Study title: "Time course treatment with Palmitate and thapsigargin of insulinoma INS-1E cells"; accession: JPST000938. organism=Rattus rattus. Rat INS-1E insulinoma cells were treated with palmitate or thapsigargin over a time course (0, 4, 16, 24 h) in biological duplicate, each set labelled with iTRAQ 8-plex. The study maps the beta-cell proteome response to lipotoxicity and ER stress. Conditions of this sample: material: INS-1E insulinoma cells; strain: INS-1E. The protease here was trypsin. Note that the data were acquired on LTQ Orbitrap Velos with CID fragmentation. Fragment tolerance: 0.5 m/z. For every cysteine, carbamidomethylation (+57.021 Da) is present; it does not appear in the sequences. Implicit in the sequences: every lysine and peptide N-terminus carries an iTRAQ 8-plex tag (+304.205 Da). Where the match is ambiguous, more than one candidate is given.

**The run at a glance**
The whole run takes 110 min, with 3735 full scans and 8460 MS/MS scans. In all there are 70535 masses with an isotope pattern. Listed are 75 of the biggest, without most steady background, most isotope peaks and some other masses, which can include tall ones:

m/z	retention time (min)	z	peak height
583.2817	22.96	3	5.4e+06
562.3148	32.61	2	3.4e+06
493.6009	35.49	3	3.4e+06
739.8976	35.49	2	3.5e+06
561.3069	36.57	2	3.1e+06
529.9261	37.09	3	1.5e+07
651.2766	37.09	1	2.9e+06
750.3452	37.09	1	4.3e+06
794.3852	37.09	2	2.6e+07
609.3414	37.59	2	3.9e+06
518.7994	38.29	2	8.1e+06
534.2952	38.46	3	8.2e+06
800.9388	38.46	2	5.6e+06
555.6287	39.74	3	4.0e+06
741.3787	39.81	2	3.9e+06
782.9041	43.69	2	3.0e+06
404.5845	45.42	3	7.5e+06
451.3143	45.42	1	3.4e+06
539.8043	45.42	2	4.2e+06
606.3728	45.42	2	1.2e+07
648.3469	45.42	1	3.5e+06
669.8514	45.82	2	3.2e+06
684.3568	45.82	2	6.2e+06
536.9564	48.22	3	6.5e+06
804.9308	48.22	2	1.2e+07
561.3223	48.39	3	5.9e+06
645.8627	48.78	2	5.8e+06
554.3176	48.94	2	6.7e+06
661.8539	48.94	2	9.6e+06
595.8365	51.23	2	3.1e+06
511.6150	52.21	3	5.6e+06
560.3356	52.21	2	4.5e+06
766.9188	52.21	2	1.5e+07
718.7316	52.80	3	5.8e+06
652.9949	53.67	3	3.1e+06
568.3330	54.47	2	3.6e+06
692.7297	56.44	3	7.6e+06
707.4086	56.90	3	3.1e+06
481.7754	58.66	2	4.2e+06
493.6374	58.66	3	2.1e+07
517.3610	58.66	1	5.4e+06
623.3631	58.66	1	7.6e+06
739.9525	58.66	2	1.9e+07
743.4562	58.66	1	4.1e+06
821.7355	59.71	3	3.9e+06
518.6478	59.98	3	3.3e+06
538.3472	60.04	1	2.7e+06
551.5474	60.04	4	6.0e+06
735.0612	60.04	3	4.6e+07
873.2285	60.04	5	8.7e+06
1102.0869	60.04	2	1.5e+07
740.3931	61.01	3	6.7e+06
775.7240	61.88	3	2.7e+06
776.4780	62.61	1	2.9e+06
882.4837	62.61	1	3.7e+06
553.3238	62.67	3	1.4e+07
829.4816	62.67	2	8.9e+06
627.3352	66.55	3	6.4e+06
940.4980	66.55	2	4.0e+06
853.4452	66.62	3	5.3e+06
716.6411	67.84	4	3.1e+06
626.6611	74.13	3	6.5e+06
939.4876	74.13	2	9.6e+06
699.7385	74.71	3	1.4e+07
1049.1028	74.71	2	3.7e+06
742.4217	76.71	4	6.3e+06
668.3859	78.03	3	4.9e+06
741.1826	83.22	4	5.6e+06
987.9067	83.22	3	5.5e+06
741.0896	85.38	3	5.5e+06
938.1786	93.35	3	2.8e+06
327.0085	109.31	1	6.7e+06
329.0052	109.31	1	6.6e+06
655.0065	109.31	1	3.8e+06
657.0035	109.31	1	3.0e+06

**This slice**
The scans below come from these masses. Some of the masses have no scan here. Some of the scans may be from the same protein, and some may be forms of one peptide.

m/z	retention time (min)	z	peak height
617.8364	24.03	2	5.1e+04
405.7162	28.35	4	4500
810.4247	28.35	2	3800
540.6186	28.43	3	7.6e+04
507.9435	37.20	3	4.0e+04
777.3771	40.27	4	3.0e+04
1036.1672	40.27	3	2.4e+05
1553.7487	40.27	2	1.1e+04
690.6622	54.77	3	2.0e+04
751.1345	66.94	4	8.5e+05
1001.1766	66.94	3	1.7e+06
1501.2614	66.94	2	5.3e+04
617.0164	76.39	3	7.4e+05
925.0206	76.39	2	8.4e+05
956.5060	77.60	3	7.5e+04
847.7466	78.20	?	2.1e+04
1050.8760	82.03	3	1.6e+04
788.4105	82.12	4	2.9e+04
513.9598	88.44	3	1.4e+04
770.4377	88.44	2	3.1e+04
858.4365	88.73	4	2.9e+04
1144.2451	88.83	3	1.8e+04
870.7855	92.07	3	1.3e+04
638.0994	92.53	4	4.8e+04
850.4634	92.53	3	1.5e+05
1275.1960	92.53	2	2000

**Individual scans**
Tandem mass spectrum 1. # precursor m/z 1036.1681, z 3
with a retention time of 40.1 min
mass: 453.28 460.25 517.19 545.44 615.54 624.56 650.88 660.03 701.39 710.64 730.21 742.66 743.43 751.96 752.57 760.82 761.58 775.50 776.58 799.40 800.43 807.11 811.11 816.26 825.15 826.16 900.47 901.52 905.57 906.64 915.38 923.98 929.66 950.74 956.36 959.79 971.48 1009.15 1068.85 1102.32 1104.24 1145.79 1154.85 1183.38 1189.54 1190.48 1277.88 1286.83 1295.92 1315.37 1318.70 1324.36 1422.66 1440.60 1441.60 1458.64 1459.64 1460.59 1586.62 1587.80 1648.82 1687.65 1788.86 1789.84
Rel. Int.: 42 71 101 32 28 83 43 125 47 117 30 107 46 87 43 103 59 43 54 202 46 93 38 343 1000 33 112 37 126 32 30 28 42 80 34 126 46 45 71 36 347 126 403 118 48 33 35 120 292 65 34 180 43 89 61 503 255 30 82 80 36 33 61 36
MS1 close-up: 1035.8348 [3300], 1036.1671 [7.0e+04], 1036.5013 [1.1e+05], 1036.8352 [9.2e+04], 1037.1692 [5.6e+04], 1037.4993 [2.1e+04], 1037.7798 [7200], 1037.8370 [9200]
Fragment matches: b13²⁺ = 825.15 | y16 = 1458.64 | b20²⁺ = 1154.85 | b19²⁺ = 1104.24 | b23²⁺ = 1295.92 | y16+i = 1459.64 | y9 = 799.40 | b24²⁺ = 1324.36 | b16²⁺ = 959.79 | b5 = 905.57 | b20-H2O²⁺ = 1145.79 | b10²⁺ = 660.03 | b23-H2O²⁺ = 1286.83 | b21²⁺ = 1183.38 | b11²⁺ = 710.64 | y10 = 900.47 | b12²⁺ = 760.82 | y6 = 517.19 | y16-H2O = 1440.60 | b12-H2O²⁺ = 751.96 | b9²⁺ = 624.56 | y17 = 1586.62 | y17+i = 1587.80 | b18²⁺ = 1068.85 | y5 = 460.25 | b24-H2O²⁺ = 1315.37 | y16-H2O+i = 1441.60 | y19 = 1788.86 | b4 = 776.58 | y13 = 1189.54 | y9+i = 800.43 | y11 = 971.48 | b5²⁺ = 453.28 | y10+i = 901.52 | y19+i = 1789.84 | b13 = 1648.82 | b10 = 1318.70 | y18 = 1687.65 | y13+i = 1190.48 | b5+i = 906.64 | b7²⁺ = 545.44 | b15²⁺ = 923.98
Sequence: SRVEEPSGTATTQPTAM[+15.9949]AATGPQGPGTGE
Assignment confidence: confident, 99%

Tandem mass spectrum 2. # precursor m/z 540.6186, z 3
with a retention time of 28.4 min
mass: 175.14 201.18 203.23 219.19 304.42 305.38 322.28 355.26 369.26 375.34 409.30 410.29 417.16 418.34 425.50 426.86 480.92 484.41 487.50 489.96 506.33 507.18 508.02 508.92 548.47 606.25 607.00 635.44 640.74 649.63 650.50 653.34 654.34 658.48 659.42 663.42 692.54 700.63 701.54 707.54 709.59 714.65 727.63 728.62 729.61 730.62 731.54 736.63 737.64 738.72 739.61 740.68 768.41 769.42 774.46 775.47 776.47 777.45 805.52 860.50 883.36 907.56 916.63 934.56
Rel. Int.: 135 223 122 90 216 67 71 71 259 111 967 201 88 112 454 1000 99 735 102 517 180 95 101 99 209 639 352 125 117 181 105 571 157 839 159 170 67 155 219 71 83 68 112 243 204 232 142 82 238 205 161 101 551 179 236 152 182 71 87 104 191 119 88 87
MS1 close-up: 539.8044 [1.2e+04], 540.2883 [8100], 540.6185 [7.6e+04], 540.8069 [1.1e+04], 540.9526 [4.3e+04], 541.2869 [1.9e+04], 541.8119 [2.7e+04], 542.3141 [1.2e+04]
Fragment matches: b2²⁺ = 426.86 | y3 = 409.30 | b3²⁺ = 484.41 | b5²⁺ = 606.25 | y5 = 653.34 | y6 = 768.41 | b1 = 737.64 | y3+i = 410.29 | y7 = 883.36 | y6+i = 769.42 | y5+i = 654.34 | y1 = 175.14 | a1 = 709.59 | y2 = 322.28 | b7-H2O²⁺ = 714.65
Sequence: KDDEDSFR
Assignment confidence: confident, 99%

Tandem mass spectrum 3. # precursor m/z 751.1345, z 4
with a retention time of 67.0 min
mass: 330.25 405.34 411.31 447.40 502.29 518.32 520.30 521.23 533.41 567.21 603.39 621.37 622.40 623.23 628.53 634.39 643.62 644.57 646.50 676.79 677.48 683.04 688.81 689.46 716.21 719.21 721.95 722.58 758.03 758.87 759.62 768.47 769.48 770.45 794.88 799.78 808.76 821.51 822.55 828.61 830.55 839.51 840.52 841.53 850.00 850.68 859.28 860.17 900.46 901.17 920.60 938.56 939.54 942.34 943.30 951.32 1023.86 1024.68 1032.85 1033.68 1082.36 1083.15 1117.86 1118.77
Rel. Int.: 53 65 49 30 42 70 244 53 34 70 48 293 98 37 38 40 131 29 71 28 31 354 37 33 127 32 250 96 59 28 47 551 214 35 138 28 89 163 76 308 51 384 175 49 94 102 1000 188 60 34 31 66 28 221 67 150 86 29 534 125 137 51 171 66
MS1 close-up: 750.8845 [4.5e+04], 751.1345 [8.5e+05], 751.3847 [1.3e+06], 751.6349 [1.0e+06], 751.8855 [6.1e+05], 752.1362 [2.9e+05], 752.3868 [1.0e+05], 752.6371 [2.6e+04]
Fragment matches: b13²⁺ = 859.28 | y6 = 768.47 | b16²⁺ = 1032.85 | y7 = 839.51 | y5 = 621.37 | y4 = 520.30 | b15-H2O²⁺ = 942.34 | y6+i = 769.48 | y7+i = 840.52 | b18²⁺ = 1117.86 | y7-H2O = 821.51 | b15²⁺ = 951.32 | b17²⁺ = 1082.36 | y11²⁺ = 643.62 | y5+i = 622.40 | b13-H2O²⁺ = 850.00 | b12²⁺ = 808.76 | b16-H2O²⁺ = 1023.86 | b3 = 646.50 | y8 = 938.56 | y3 = 405.34 | y4+i = 521.23 | b5 = 830.55 | y5-H2O = 603.39 | b4 = 759.62 | y4-H2O = 502.29 | b3-H2O = 628.53 | b2 = 533.41 | y8-H2O = 920.60 | y8+i = 939.54
Sequence: VEIIANDQGNRTTPSYVAFTDTER
Assignment confidence: confident, 99%

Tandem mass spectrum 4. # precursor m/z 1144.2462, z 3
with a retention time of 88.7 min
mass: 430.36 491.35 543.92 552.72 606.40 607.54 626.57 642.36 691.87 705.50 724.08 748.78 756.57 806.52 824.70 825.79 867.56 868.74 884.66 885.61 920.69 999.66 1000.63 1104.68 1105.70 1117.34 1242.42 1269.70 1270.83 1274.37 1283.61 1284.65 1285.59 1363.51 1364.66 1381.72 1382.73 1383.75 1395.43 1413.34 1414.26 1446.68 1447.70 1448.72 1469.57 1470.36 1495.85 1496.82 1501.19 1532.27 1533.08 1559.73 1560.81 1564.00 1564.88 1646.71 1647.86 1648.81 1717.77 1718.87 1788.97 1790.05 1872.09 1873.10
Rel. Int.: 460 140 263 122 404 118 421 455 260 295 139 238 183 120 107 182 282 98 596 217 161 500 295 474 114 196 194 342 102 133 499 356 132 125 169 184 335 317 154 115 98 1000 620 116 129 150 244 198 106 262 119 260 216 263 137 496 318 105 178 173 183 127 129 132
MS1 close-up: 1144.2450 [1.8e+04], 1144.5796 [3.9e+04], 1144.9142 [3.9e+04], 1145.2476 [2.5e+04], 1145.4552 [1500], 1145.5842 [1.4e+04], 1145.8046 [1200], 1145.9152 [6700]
Fragment matches: y12 = 1446.68 | y12+i = 1447.70 | y9 = 999.66 | y11 = 1283.61 | y14 = 1646.71 | b8-H2O = 1104.68 | y4 = 430.36 | y6 = 642.36 | b3 = 606.40 | y11+i = 1284.65 | b9 = 1269.70 | b10 = 1382.73 | y14+i = 1647.86 | b10+i = 1383.75 | b4 = 705.50 | y9+i = 1000.63 | b10²⁺ = 691.87 | y13 = 1559.73 | b11 = 1495.85 | y13+i = 1560.81 | b11+i = 1496.82 | y16 = 1788.97 | y7 = 756.57 | y15 = 1717.77 | y15+i = 1718.87 | b10-H2O = 1364.66 | b22²⁺ = 1395.43 | b2 = 491.35 | y12²⁺ = 724.08 | b20²⁺ = 1274.37 | b15+i = 1873.10 | b15 = 1872.09 | y16+i = 1790.05 | y24²⁺ = 1363.51 | b5 = 806.52 | b3+i = 607.54 | y25²⁺ = 1413.34 | b8-H2O+i = 1105.70 | b24²⁺ = 1501.19 | b9+i = 1270.83
Sequence: SVDVTNTTFLLM[+15.9949]AASIYFHDQNPDAALR
Assignment confidence: confident, 99%

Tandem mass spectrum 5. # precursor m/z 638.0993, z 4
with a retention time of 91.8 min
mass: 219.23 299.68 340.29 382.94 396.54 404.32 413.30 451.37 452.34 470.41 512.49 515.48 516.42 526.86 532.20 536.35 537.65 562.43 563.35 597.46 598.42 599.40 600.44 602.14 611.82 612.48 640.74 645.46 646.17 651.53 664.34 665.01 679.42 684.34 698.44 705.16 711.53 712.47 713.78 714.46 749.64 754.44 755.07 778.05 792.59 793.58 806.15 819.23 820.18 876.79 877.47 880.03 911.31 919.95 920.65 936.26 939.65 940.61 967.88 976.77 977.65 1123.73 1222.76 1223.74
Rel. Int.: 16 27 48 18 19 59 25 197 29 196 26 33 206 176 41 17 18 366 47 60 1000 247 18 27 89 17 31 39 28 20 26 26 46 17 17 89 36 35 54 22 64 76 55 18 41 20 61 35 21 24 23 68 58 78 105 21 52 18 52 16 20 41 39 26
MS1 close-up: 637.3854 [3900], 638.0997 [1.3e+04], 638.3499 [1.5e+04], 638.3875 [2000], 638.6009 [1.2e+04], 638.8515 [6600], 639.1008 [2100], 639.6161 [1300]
Fragment matches: y2 = 598.42 | b7²⁺ = 562.43 | y2+i = 599.40 | y1 = 451.37 | b5²⁺ = 470.41 | b6²⁺ = 526.86 | b10²⁺ or y10-H2O²⁺ = 705.16 | b8²⁺ = 611.82 | b11²⁺ = 754.44 | y11²⁺ = 749.64 | y12²⁺ = 806.15 | b1 = 404.32 | b5 = 939.65 | b3 = 679.42 | b4 = 792.59 | b8 = 1222.76 | y3 = 711.53 | y1+i = 452.34 | y9²⁺ = 664.34 | b8+i = 1223.74 | y14²⁺ = 936.26 | b4+i = 793.58 | b5+i = 940.61
Sequence: VQM[+15.9949]IM[+15.9949]LAVGEVEDSIFK
Assignment confidence: confident, 99%

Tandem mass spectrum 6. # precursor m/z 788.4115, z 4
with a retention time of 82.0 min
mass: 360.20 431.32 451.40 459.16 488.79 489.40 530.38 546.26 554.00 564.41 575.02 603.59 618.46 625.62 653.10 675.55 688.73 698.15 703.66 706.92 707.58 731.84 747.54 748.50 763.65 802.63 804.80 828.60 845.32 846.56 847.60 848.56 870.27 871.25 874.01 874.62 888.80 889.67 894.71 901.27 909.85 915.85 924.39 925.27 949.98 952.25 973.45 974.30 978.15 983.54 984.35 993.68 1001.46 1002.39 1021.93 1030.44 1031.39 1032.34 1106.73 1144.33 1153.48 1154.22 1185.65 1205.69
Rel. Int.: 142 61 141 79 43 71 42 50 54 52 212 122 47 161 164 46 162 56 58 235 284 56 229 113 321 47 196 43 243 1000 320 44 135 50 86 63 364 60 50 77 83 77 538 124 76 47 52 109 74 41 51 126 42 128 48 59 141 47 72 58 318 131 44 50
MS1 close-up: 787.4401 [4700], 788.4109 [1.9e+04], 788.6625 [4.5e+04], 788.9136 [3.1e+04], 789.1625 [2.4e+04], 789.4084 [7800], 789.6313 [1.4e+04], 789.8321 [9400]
Fragment matches: b5 = 846.56 | y13²⁺ = 924.39 | y12²⁺ = 888.80 | y10²⁺ = 763.65 | b5+i = 847.60 | y17²⁺ = 1153.48 | y11²⁺ or y19³⁺ = 845.32 | y9²⁺ = 706.92 | b4 = 747.54 | y7²⁺ = 575.02 | b9²⁺ = 653.10 | y8²⁺ = 625.62 | y15²⁺ = 1031.39 | y1 = 451.40 | b13²⁺ = 870.27 | b15²⁺ = 1002.39 | b8²⁺ = 603.59 | b4+i = 748.50 | b2 = 489.40 | y2 = 564.41 | b8 = 1205.69 | b3 = 618.46 | y3-NH3 = 675.55 | b5-H2O = 828.60
Sequence: LAEEVPM[+15.9949]DVASYLYTGDFHQLK
Assignment confidence: confident, 99%

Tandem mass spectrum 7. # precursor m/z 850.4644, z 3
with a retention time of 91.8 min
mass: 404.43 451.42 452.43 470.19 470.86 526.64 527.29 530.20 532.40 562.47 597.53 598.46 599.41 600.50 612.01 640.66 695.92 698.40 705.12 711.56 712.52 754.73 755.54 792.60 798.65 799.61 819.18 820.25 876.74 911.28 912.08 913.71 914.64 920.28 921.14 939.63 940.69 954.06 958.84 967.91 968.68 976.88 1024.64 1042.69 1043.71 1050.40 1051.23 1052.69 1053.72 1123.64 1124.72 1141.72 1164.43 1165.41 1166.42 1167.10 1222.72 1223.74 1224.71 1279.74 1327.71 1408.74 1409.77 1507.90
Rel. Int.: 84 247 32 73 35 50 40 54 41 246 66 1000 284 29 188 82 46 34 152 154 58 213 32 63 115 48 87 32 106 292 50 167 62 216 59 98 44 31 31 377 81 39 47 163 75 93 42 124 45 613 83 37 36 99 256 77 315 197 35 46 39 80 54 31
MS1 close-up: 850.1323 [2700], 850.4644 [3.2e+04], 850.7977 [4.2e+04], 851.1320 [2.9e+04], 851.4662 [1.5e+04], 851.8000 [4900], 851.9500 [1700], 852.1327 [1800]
Same neutral mass as scan 5, at another charge and at about the same time. Recurring here: scan 5's b4, b5, b8, b8²⁺, b11²⁺, y1, y2 and y3.
Fragment matches: y2 = 598.46 | b7 = 1123.64 | b15-H2O²⁺ = 967.91 | b8 = 1222.72 | b14-H2O²⁺ = 911.28 | y2+i = 599.41 | y1 = 451.42 | b7²⁺ or y7-H2O²⁺ = 562.47 | b14²⁺ = 920.28 | b11²⁺ = 754.73 | b8+i = 1223.74 | b8²⁺ = 612.01 | y5 = 913.71 | y6 = 1042.69 | y3 = 711.56 | b10²⁺ or y10-H2O²⁺ = 705.12 | b6 = 1052.69 | y4 = 798.65 | b13²⁺ = 876.74 | b5 = 939.63 | b16²⁺ = 1050.40 | b12²⁺ = 819.18 | b1 = 404.43 | b9²⁺ = 640.66 | b10 = 1408.74 | y6+i = 1043.71 | b4 = 792.60 | y5+i = 914.64 | y3+i = 712.52 | b10+i = 1409.77 | y4+i = 799.61 | b9 = 1279.74 | b6+i = 1053.72 | b5+i = 940.69 | b2 = 532.40 | y9 = 1327.71 | y7 = 1141.72 | y1+i = 452.43 | b11 = 1507.90
Sequence: VQM[+15.9949]IM[+15.9949]LAVGEVEDSIFK
Assignment confidence: confident, 99%

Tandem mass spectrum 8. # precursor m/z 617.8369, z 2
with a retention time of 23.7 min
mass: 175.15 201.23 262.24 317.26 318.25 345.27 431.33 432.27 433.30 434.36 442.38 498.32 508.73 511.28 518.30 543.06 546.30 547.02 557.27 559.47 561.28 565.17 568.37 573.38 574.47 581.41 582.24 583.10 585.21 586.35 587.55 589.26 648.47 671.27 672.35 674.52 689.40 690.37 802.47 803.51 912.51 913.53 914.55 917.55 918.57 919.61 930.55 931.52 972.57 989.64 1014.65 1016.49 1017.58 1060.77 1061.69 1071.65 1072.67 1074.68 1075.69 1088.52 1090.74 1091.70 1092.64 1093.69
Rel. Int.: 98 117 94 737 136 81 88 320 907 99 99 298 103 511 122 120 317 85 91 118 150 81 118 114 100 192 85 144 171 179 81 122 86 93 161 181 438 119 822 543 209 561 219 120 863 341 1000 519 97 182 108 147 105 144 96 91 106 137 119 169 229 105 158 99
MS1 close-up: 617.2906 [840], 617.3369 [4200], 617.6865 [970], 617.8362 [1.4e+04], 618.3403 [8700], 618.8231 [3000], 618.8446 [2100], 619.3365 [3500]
Fragment matches: b1 = 433.30 | b5 = 918.57 | y7 = 802.47 | y3 = 317.26 | y6 = 689.40 | b5+i = 919.61 | y4 = 432.27 | b2 = 546.30 | b6 = 989.64 | b3 = 674.52 | y6-NH3 = 672.35 | y5 = 561.28 | b7 = 1060.77 | y6+i = 690.37 | b1+i = 434.36 | y1 = 175.15 | b6-NH3 = 972.57 | b7+i = 1061.69 | y6²⁺ = 345.27
Sequence: QLQEDAAR
Assignment confidence: confident, 99%

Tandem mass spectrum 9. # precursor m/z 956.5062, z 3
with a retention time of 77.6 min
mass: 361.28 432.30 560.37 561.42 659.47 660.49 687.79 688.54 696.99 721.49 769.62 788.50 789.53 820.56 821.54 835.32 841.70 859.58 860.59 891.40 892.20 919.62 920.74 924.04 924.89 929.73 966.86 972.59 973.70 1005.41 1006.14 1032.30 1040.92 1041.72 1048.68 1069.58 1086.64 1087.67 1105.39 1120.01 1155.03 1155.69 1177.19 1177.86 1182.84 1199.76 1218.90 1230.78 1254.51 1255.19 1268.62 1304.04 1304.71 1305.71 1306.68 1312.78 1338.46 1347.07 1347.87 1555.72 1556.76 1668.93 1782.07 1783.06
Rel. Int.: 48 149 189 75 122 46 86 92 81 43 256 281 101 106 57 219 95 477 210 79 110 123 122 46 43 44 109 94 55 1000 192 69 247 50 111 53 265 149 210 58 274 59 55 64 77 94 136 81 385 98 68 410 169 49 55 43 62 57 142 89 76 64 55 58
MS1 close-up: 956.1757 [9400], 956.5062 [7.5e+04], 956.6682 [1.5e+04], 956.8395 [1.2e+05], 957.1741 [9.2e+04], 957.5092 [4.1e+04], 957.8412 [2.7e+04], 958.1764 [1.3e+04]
Fragment matches: b15²⁺ = 1005.41 | y8 = 859.58 | b21²⁺ = 1304.04 | b20²⁺ = 1254.51 | y7 = 788.50 | b18²⁺ = 1155.03 | y10 = 1086.64 | b11-H2O²⁺ = 769.62 | b16²⁺ = 1040.92 | b12²⁺ = 835.32 | b17²⁺ = 1105.39 | y8+i = 860.59 | y5 = 560.37 | y4 = 432.30 | y10+i = 1087.67 | b19²⁺ = 1218.90 | b6 = 919.62 | y6 = 659.47 | b7 = 1048.68 | b5 = 820.56 | y7+i = 789.53 | y9 = 972.59 | y11 = 1199.76 | b11 = 1555.72 | b10²⁺ = 696.99 | b11+i = 1556.76 | y5+i = 561.42 | b12 = 1668.93 | b8 = 1177.86 | b22-H2O²⁺ = 1338.46 | b13+i = 1783.06 | b5+i = 821.54 | y9+i = 973.70 | b13 = 1782.07 | y10-NH3 = 1069.58 | y3 = 361.28 | y6+i = 660.49 | y12 = 1312.78 | b4 = 721.49
Sequence: SNSQVVEEQSYLLNIAEVQAVSR
Assignment confidence: confident, 99%

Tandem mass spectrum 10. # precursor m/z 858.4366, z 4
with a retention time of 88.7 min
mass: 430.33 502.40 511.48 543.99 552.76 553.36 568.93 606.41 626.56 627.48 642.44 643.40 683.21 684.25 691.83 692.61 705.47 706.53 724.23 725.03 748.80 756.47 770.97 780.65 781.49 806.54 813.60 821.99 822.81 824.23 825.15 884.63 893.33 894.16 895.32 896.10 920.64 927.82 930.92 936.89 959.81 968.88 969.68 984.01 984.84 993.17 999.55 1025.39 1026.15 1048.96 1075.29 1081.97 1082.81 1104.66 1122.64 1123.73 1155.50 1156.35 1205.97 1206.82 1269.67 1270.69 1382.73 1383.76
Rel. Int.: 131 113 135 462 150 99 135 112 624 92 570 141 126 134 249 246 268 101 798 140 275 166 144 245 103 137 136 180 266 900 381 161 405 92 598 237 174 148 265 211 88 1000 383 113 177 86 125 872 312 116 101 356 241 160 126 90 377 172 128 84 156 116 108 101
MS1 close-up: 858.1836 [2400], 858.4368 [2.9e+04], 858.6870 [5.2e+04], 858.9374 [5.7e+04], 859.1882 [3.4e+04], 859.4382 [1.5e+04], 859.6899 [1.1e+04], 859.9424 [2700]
The same neutral mass as scan 4, at another charge and at about the same time. Recurring here: that scan's b4, b5, b9, b10, y4, y6, y7 and y9.
Fragment matches: y17²⁺ = 968.88 | y14²⁺ = 824.23 | y18²⁺ = 1025.39 | y16²⁺ = 895.32 | y6 = 642.44 | b14²⁺ = 893.33 | y20²⁺ = 1155.50 | y19²⁺ = 1081.97 | b4 = 705.47 | y13²⁺ = 780.65 | b6 = 920.64 | y7 = 756.47 | b8-H2O = 1104.66 | b9 = 1269.67 | y6+i = 643.40 | b5 = 806.54 | y10²⁺ = 568.93 | y4 = 430.33 | y21²⁺ = 1205.97 | b8 = 1122.64 | y9 = 999.55 | b9+i = 1270.69 | b3 = 606.41 | b10 = 1382.73 | b10+i = 1383.76 | b4+i = 706.53 | b8+i = 1123.73 | b16²⁺ = 993.17
Sequence: SVDVTNTTFLLM[+15.9949]AASIYFHDQNPDAALR
Assignment confidence: confident, 99%

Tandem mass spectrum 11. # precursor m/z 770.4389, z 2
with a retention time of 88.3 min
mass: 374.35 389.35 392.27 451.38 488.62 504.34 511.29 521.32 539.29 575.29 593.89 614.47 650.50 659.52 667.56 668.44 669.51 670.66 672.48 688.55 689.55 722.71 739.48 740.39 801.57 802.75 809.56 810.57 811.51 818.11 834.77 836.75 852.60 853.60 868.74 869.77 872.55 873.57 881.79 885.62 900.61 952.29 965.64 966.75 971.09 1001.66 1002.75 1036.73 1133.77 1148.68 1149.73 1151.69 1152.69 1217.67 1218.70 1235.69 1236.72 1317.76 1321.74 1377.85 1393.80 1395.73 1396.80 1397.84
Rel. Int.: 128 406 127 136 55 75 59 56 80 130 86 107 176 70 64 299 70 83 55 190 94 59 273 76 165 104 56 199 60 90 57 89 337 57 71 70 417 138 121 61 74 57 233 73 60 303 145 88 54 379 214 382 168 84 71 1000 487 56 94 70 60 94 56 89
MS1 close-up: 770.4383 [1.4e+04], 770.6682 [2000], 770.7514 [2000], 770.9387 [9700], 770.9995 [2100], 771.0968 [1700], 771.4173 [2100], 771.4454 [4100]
Fragment matches: y8 = 872.55 | y3 = 389.35 | b8 = 1151.69 | y10 = 1148.68 | b5 = 852.60 | y9 = 1001.66 | b3 = 668.44 | b4 = 739.48 | b6 = 965.64 | y10+i = 1149.73 | y6 = 688.55 | b3-H2O = 650.50 | b8+i = 1152.69 | y7 = 801.57 | y9+i = 1002.75 | y8+i = 873.57 | y5 or y10²⁺ = 575.29 | b1 = 392.27 | y7+i = 802.75 | y6+i = 689.55 | b7 = 1036.73 | b2 = 539.29 | b4+i = 740.39 | y4 = 504.34 | b6+i = 966.75 | b3+i = 669.51 | a2 = 511.29 | b5+i = 853.60 | b2-H2O = 521.32 | b8-H2O = 1133.77
Sequence: SFEALLADLTR
Assignment confidence: confident, 99%

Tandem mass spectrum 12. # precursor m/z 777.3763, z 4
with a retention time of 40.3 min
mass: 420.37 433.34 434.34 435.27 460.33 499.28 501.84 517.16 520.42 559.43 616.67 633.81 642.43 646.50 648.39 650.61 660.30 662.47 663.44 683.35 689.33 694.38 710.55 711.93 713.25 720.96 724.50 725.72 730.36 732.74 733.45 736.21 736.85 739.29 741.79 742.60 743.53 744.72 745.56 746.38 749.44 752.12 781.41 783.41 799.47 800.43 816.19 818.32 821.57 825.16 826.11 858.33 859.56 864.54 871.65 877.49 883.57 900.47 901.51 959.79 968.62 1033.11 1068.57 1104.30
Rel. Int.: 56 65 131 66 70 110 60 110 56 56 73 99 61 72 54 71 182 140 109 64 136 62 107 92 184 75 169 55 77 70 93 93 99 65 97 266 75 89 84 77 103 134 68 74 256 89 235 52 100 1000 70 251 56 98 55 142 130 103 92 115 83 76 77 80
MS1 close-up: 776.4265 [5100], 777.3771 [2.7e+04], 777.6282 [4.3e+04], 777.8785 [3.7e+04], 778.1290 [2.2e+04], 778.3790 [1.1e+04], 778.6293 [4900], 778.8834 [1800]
The same neutral mass as scan 1, at another charge and at about the same time. Shared peaks include that scan's b13²⁺, b16²⁺, b18²⁺, b19²⁺, y5, y6, y9 and y10.
Fragment matches: b13²⁺ = 825.16 | y8 = 742.60 | y9 = 799.47 | b16²⁺ = 959.79 | y6 = 517.16 | y6-H2O = 499.28 | b11²⁺ = 710.55 | y10 = 900.47 | y9+i = 800.43 | b19²⁺ = 1104.30 | b18²⁺ = 1068.57 | b17²⁺ = 1033.11 | y8+i = 743.53 | y5 = 460.33 | y9-H2O = 781.41 | a2 = 520.42
Sequence: SRVEEPSGTATTQPTAM[+15.9949]AATGPQGPGTGE
Assignment confidence: probable, 90%

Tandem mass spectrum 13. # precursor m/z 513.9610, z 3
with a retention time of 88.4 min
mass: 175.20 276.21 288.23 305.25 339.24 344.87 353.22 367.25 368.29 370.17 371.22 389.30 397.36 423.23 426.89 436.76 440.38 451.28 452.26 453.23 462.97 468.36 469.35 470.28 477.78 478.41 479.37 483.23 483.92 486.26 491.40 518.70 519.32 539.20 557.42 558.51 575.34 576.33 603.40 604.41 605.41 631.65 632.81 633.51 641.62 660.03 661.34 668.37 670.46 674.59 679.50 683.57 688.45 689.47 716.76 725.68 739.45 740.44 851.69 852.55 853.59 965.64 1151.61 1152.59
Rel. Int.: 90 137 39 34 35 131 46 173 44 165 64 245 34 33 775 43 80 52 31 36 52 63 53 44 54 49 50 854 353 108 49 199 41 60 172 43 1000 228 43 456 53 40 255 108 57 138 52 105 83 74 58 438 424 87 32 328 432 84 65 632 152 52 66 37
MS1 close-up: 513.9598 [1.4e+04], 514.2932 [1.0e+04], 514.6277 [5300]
Same neutral mass as scan 11, in a different charge state and at about the same time. Recurring here: scan 11's b3, b4, b5, b6, b8, y3 and y6.
Fragment matches: y5 = 575.34 | b6²⁺ = 483.23 | b5²⁺ = 426.89 | b5 = 852.55 | b10²⁺ = 683.57 | b4 = 739.45 | y6 = 688.45 | b9²⁺ = 632.81 | y3 = 389.30 | b7²⁺ = 518.70 | b4²⁺ = 370.17 | b5+i = 853.59 | y2 = 276.21 | y6²⁺ = 344.87 | y4-H2O = 486.26 | b3 = 668.37 | y1 = 175.20 | y6+i = 689.47 | b4+i = 740.44 | y6-H2O = 670.46 | b8 = 1151.61 | b6 = 965.64 | y8²⁺ = 436.76 | y5²⁺ = 288.23 | b8+i = 1152.59
Sequence: SFEALLADLTR
Assignment confidence: confident, 99%

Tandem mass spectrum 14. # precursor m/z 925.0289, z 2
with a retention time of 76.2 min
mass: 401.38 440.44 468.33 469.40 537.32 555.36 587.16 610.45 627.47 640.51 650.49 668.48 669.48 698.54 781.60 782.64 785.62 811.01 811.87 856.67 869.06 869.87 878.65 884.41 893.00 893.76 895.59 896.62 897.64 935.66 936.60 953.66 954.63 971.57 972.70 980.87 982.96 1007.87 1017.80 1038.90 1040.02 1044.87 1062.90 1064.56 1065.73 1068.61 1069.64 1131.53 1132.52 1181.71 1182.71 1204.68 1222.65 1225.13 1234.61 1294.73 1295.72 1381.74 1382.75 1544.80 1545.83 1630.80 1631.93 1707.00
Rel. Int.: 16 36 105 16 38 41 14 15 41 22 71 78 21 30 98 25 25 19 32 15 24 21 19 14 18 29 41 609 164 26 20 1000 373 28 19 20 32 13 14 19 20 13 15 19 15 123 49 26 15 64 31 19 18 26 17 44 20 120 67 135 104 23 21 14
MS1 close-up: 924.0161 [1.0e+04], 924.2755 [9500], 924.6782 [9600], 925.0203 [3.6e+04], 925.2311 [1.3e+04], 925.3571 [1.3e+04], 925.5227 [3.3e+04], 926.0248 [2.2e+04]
Fragment matches: y9 = 953.66 | b5 = 896.62 | y9+i = 954.63 | b5+i = 897.64 | b12-NH3 = 1544.80 | y10 = 1068.61 | y13 = 1381.74 | b1 = 468.33 | b12-NH3+i = 1545.83 | b4 = 781.60 | b3 = 668.48 | b3-H2O = 650.49 | y13+i = 1382.75 | y11 = 1181.71 | y10+i = 1069.64 | y12 = 1294.73 | y5 = 627.47 | b2 = 555.36 | b2-H2O = 537.32 | a1 = 440.44 | y11+i = 1182.71 | y6 = 698.54 | y9-H2O = 935.66 | y7 = 785.62 | b4+i = 782.64 | a3 = 640.51 | b3+i = 669.48 | y12+i = 1295.72 | b9-H2O = 1204.68 | y3 = 401.38 | b1+i = 469.40
Sequence: YSLIDPASAPELLR
Assignment confidence: probable, 90%

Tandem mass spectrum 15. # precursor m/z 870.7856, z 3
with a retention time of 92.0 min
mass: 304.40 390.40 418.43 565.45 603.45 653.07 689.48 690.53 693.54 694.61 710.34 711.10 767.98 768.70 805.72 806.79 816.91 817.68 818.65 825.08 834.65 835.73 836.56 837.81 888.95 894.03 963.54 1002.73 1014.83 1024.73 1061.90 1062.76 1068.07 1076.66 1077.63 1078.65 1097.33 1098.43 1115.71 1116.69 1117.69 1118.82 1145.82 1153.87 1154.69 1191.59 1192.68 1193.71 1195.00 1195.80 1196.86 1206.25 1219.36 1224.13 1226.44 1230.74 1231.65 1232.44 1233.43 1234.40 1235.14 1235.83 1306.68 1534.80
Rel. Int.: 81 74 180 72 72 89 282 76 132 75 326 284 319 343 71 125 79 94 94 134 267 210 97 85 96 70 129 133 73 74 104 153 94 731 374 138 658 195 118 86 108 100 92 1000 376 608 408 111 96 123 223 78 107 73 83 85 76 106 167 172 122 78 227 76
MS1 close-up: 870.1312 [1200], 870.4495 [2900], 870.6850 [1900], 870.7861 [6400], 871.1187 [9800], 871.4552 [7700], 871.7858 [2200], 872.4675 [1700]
Fragment matches: b16²⁺ = 1153.87 | y8 = 1076.66 | y17²⁺ = 1097.33 | y9 = 1191.59 | y9+i = 1192.68 | y8+i = 1077.63 | b9²⁺ = 710.34 | y12²⁺ or b10²⁺ = 767.98 | y5-NH3 = 689.48 | y6 = 834.65 | y10 = 1306.68 | b1 = 418.43 | b3 = 693.54 | y7 = 963.54 | b12²⁺ = 888.95 | b8²⁺ = 653.07 | y2 = 304.40 | y12 = 1534.80 | y5-NH3+i = 690.53 | b3+i = 694.61 | a1 = 390.40 | y16-H2O²⁺ = 1014.83 | b7²⁺ = 603.45 | b2 = 565.45 | y14-H2O²⁺ = 894.03
Sequence: LFQLNREVDDLEQW[+31.9898]IAER
Assignment confidence: probable, 90%

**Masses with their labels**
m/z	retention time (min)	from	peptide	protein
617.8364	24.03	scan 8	QLQEDAAR	Sptbn1
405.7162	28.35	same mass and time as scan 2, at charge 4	KDDEDSFR	Xrn2
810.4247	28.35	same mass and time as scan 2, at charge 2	KDDEDSFR	Xrn2
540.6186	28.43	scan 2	KDDEDSFR	Xrn2
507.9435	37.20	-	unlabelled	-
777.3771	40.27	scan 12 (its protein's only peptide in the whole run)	SRVEEPSGTATTQPTAM[+15.9949]AATGPQGPGTGE	Foxk1 (rests on one peptide)
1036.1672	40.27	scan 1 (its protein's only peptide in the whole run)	SRVEEPSGTATTQPTAM[+15.9949]AATGPQGPGTGE	Foxk1 (rests on one peptide)
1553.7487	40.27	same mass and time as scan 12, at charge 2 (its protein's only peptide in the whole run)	SRVEEPSGTATTQPTAM[+15.9949]AATGPQGPGTGE	Foxk1 (rests on one peptide)
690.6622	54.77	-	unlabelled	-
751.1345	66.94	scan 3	VEIIANDQGNRTTPSYVAFTDTER	Hspa8 (or a close relative)
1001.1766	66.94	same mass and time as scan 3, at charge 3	VEIIANDQGNRTTPSYVAFTDTER	Hspa8 (or a close relative)
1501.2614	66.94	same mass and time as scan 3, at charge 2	VEIIANDQGNRTTPSYVAFTDTER	Hspa8 (or a close relative)
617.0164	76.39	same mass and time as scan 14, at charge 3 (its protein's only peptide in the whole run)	YSLIDPASAPELLR	Clip2 (rests on one peptide)
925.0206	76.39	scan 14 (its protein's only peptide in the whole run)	YSLIDPASAPELLR	Clip2 (rests on one peptide)
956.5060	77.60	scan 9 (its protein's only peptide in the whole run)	SNSQVVEEQSYLLNIAEVQAVSR	Trim32 (rests on one peptide)
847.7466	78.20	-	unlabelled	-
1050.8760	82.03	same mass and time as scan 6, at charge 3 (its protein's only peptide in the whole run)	LAEEVPM[+15.9949]DVASYLYTGDFHQLK	Gpr158 (rests on one peptide)
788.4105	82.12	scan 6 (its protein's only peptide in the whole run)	LAEEVPM[+15.9949]DVASYLYTGDFHQLK	Gpr158 (rests on one peptide)
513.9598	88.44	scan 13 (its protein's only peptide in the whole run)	SFEALLADLTR	Dclk1 (rests on one peptide)
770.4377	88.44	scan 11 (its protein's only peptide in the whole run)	SFEALLADLTR	Dclk1 (rests on one peptide)
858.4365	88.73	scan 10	SVDVTNTTFLLM[+15.9949]AASIYFHDQNPDAALR	Coatomer subunit epsilon (A6KA60)
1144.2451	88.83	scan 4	SVDVTNTTFLLM[+15.9949]AASIYFHDQNPDAALR	Coatomer subunit epsilon (A6KA60)
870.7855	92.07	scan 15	LFQLNREVDDLEQW[+31.9898]IAER	Sptbn1
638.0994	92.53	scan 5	VQM[+15.9949]IM[+15.9949]LAVGEVEDSIFK	Xrn2
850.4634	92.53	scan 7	VQM[+15.9949]IM[+15.9949]LAVGEVEDSIFK	Xrn2
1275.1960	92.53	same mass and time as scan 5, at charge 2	VQM[+15.9949]IM[+15.9949]LAVGEVEDSIFK	Xrn2

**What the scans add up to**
- Scans 2, 5 and 7: 2 peptides of 5'-3' exoribonuclease (Xrn2, A6K799, Rattus norvegicus). These scans cover residues 389-405 and 408-415 of its 951 residues.
- Scans 8 and 15: 2 peptides of Spectrin beta chain (Sptbn1, A6JQC5, Rattus norvegicus). These scans cover residues 1700-1717 and 1862-1869 of its 2363 residues.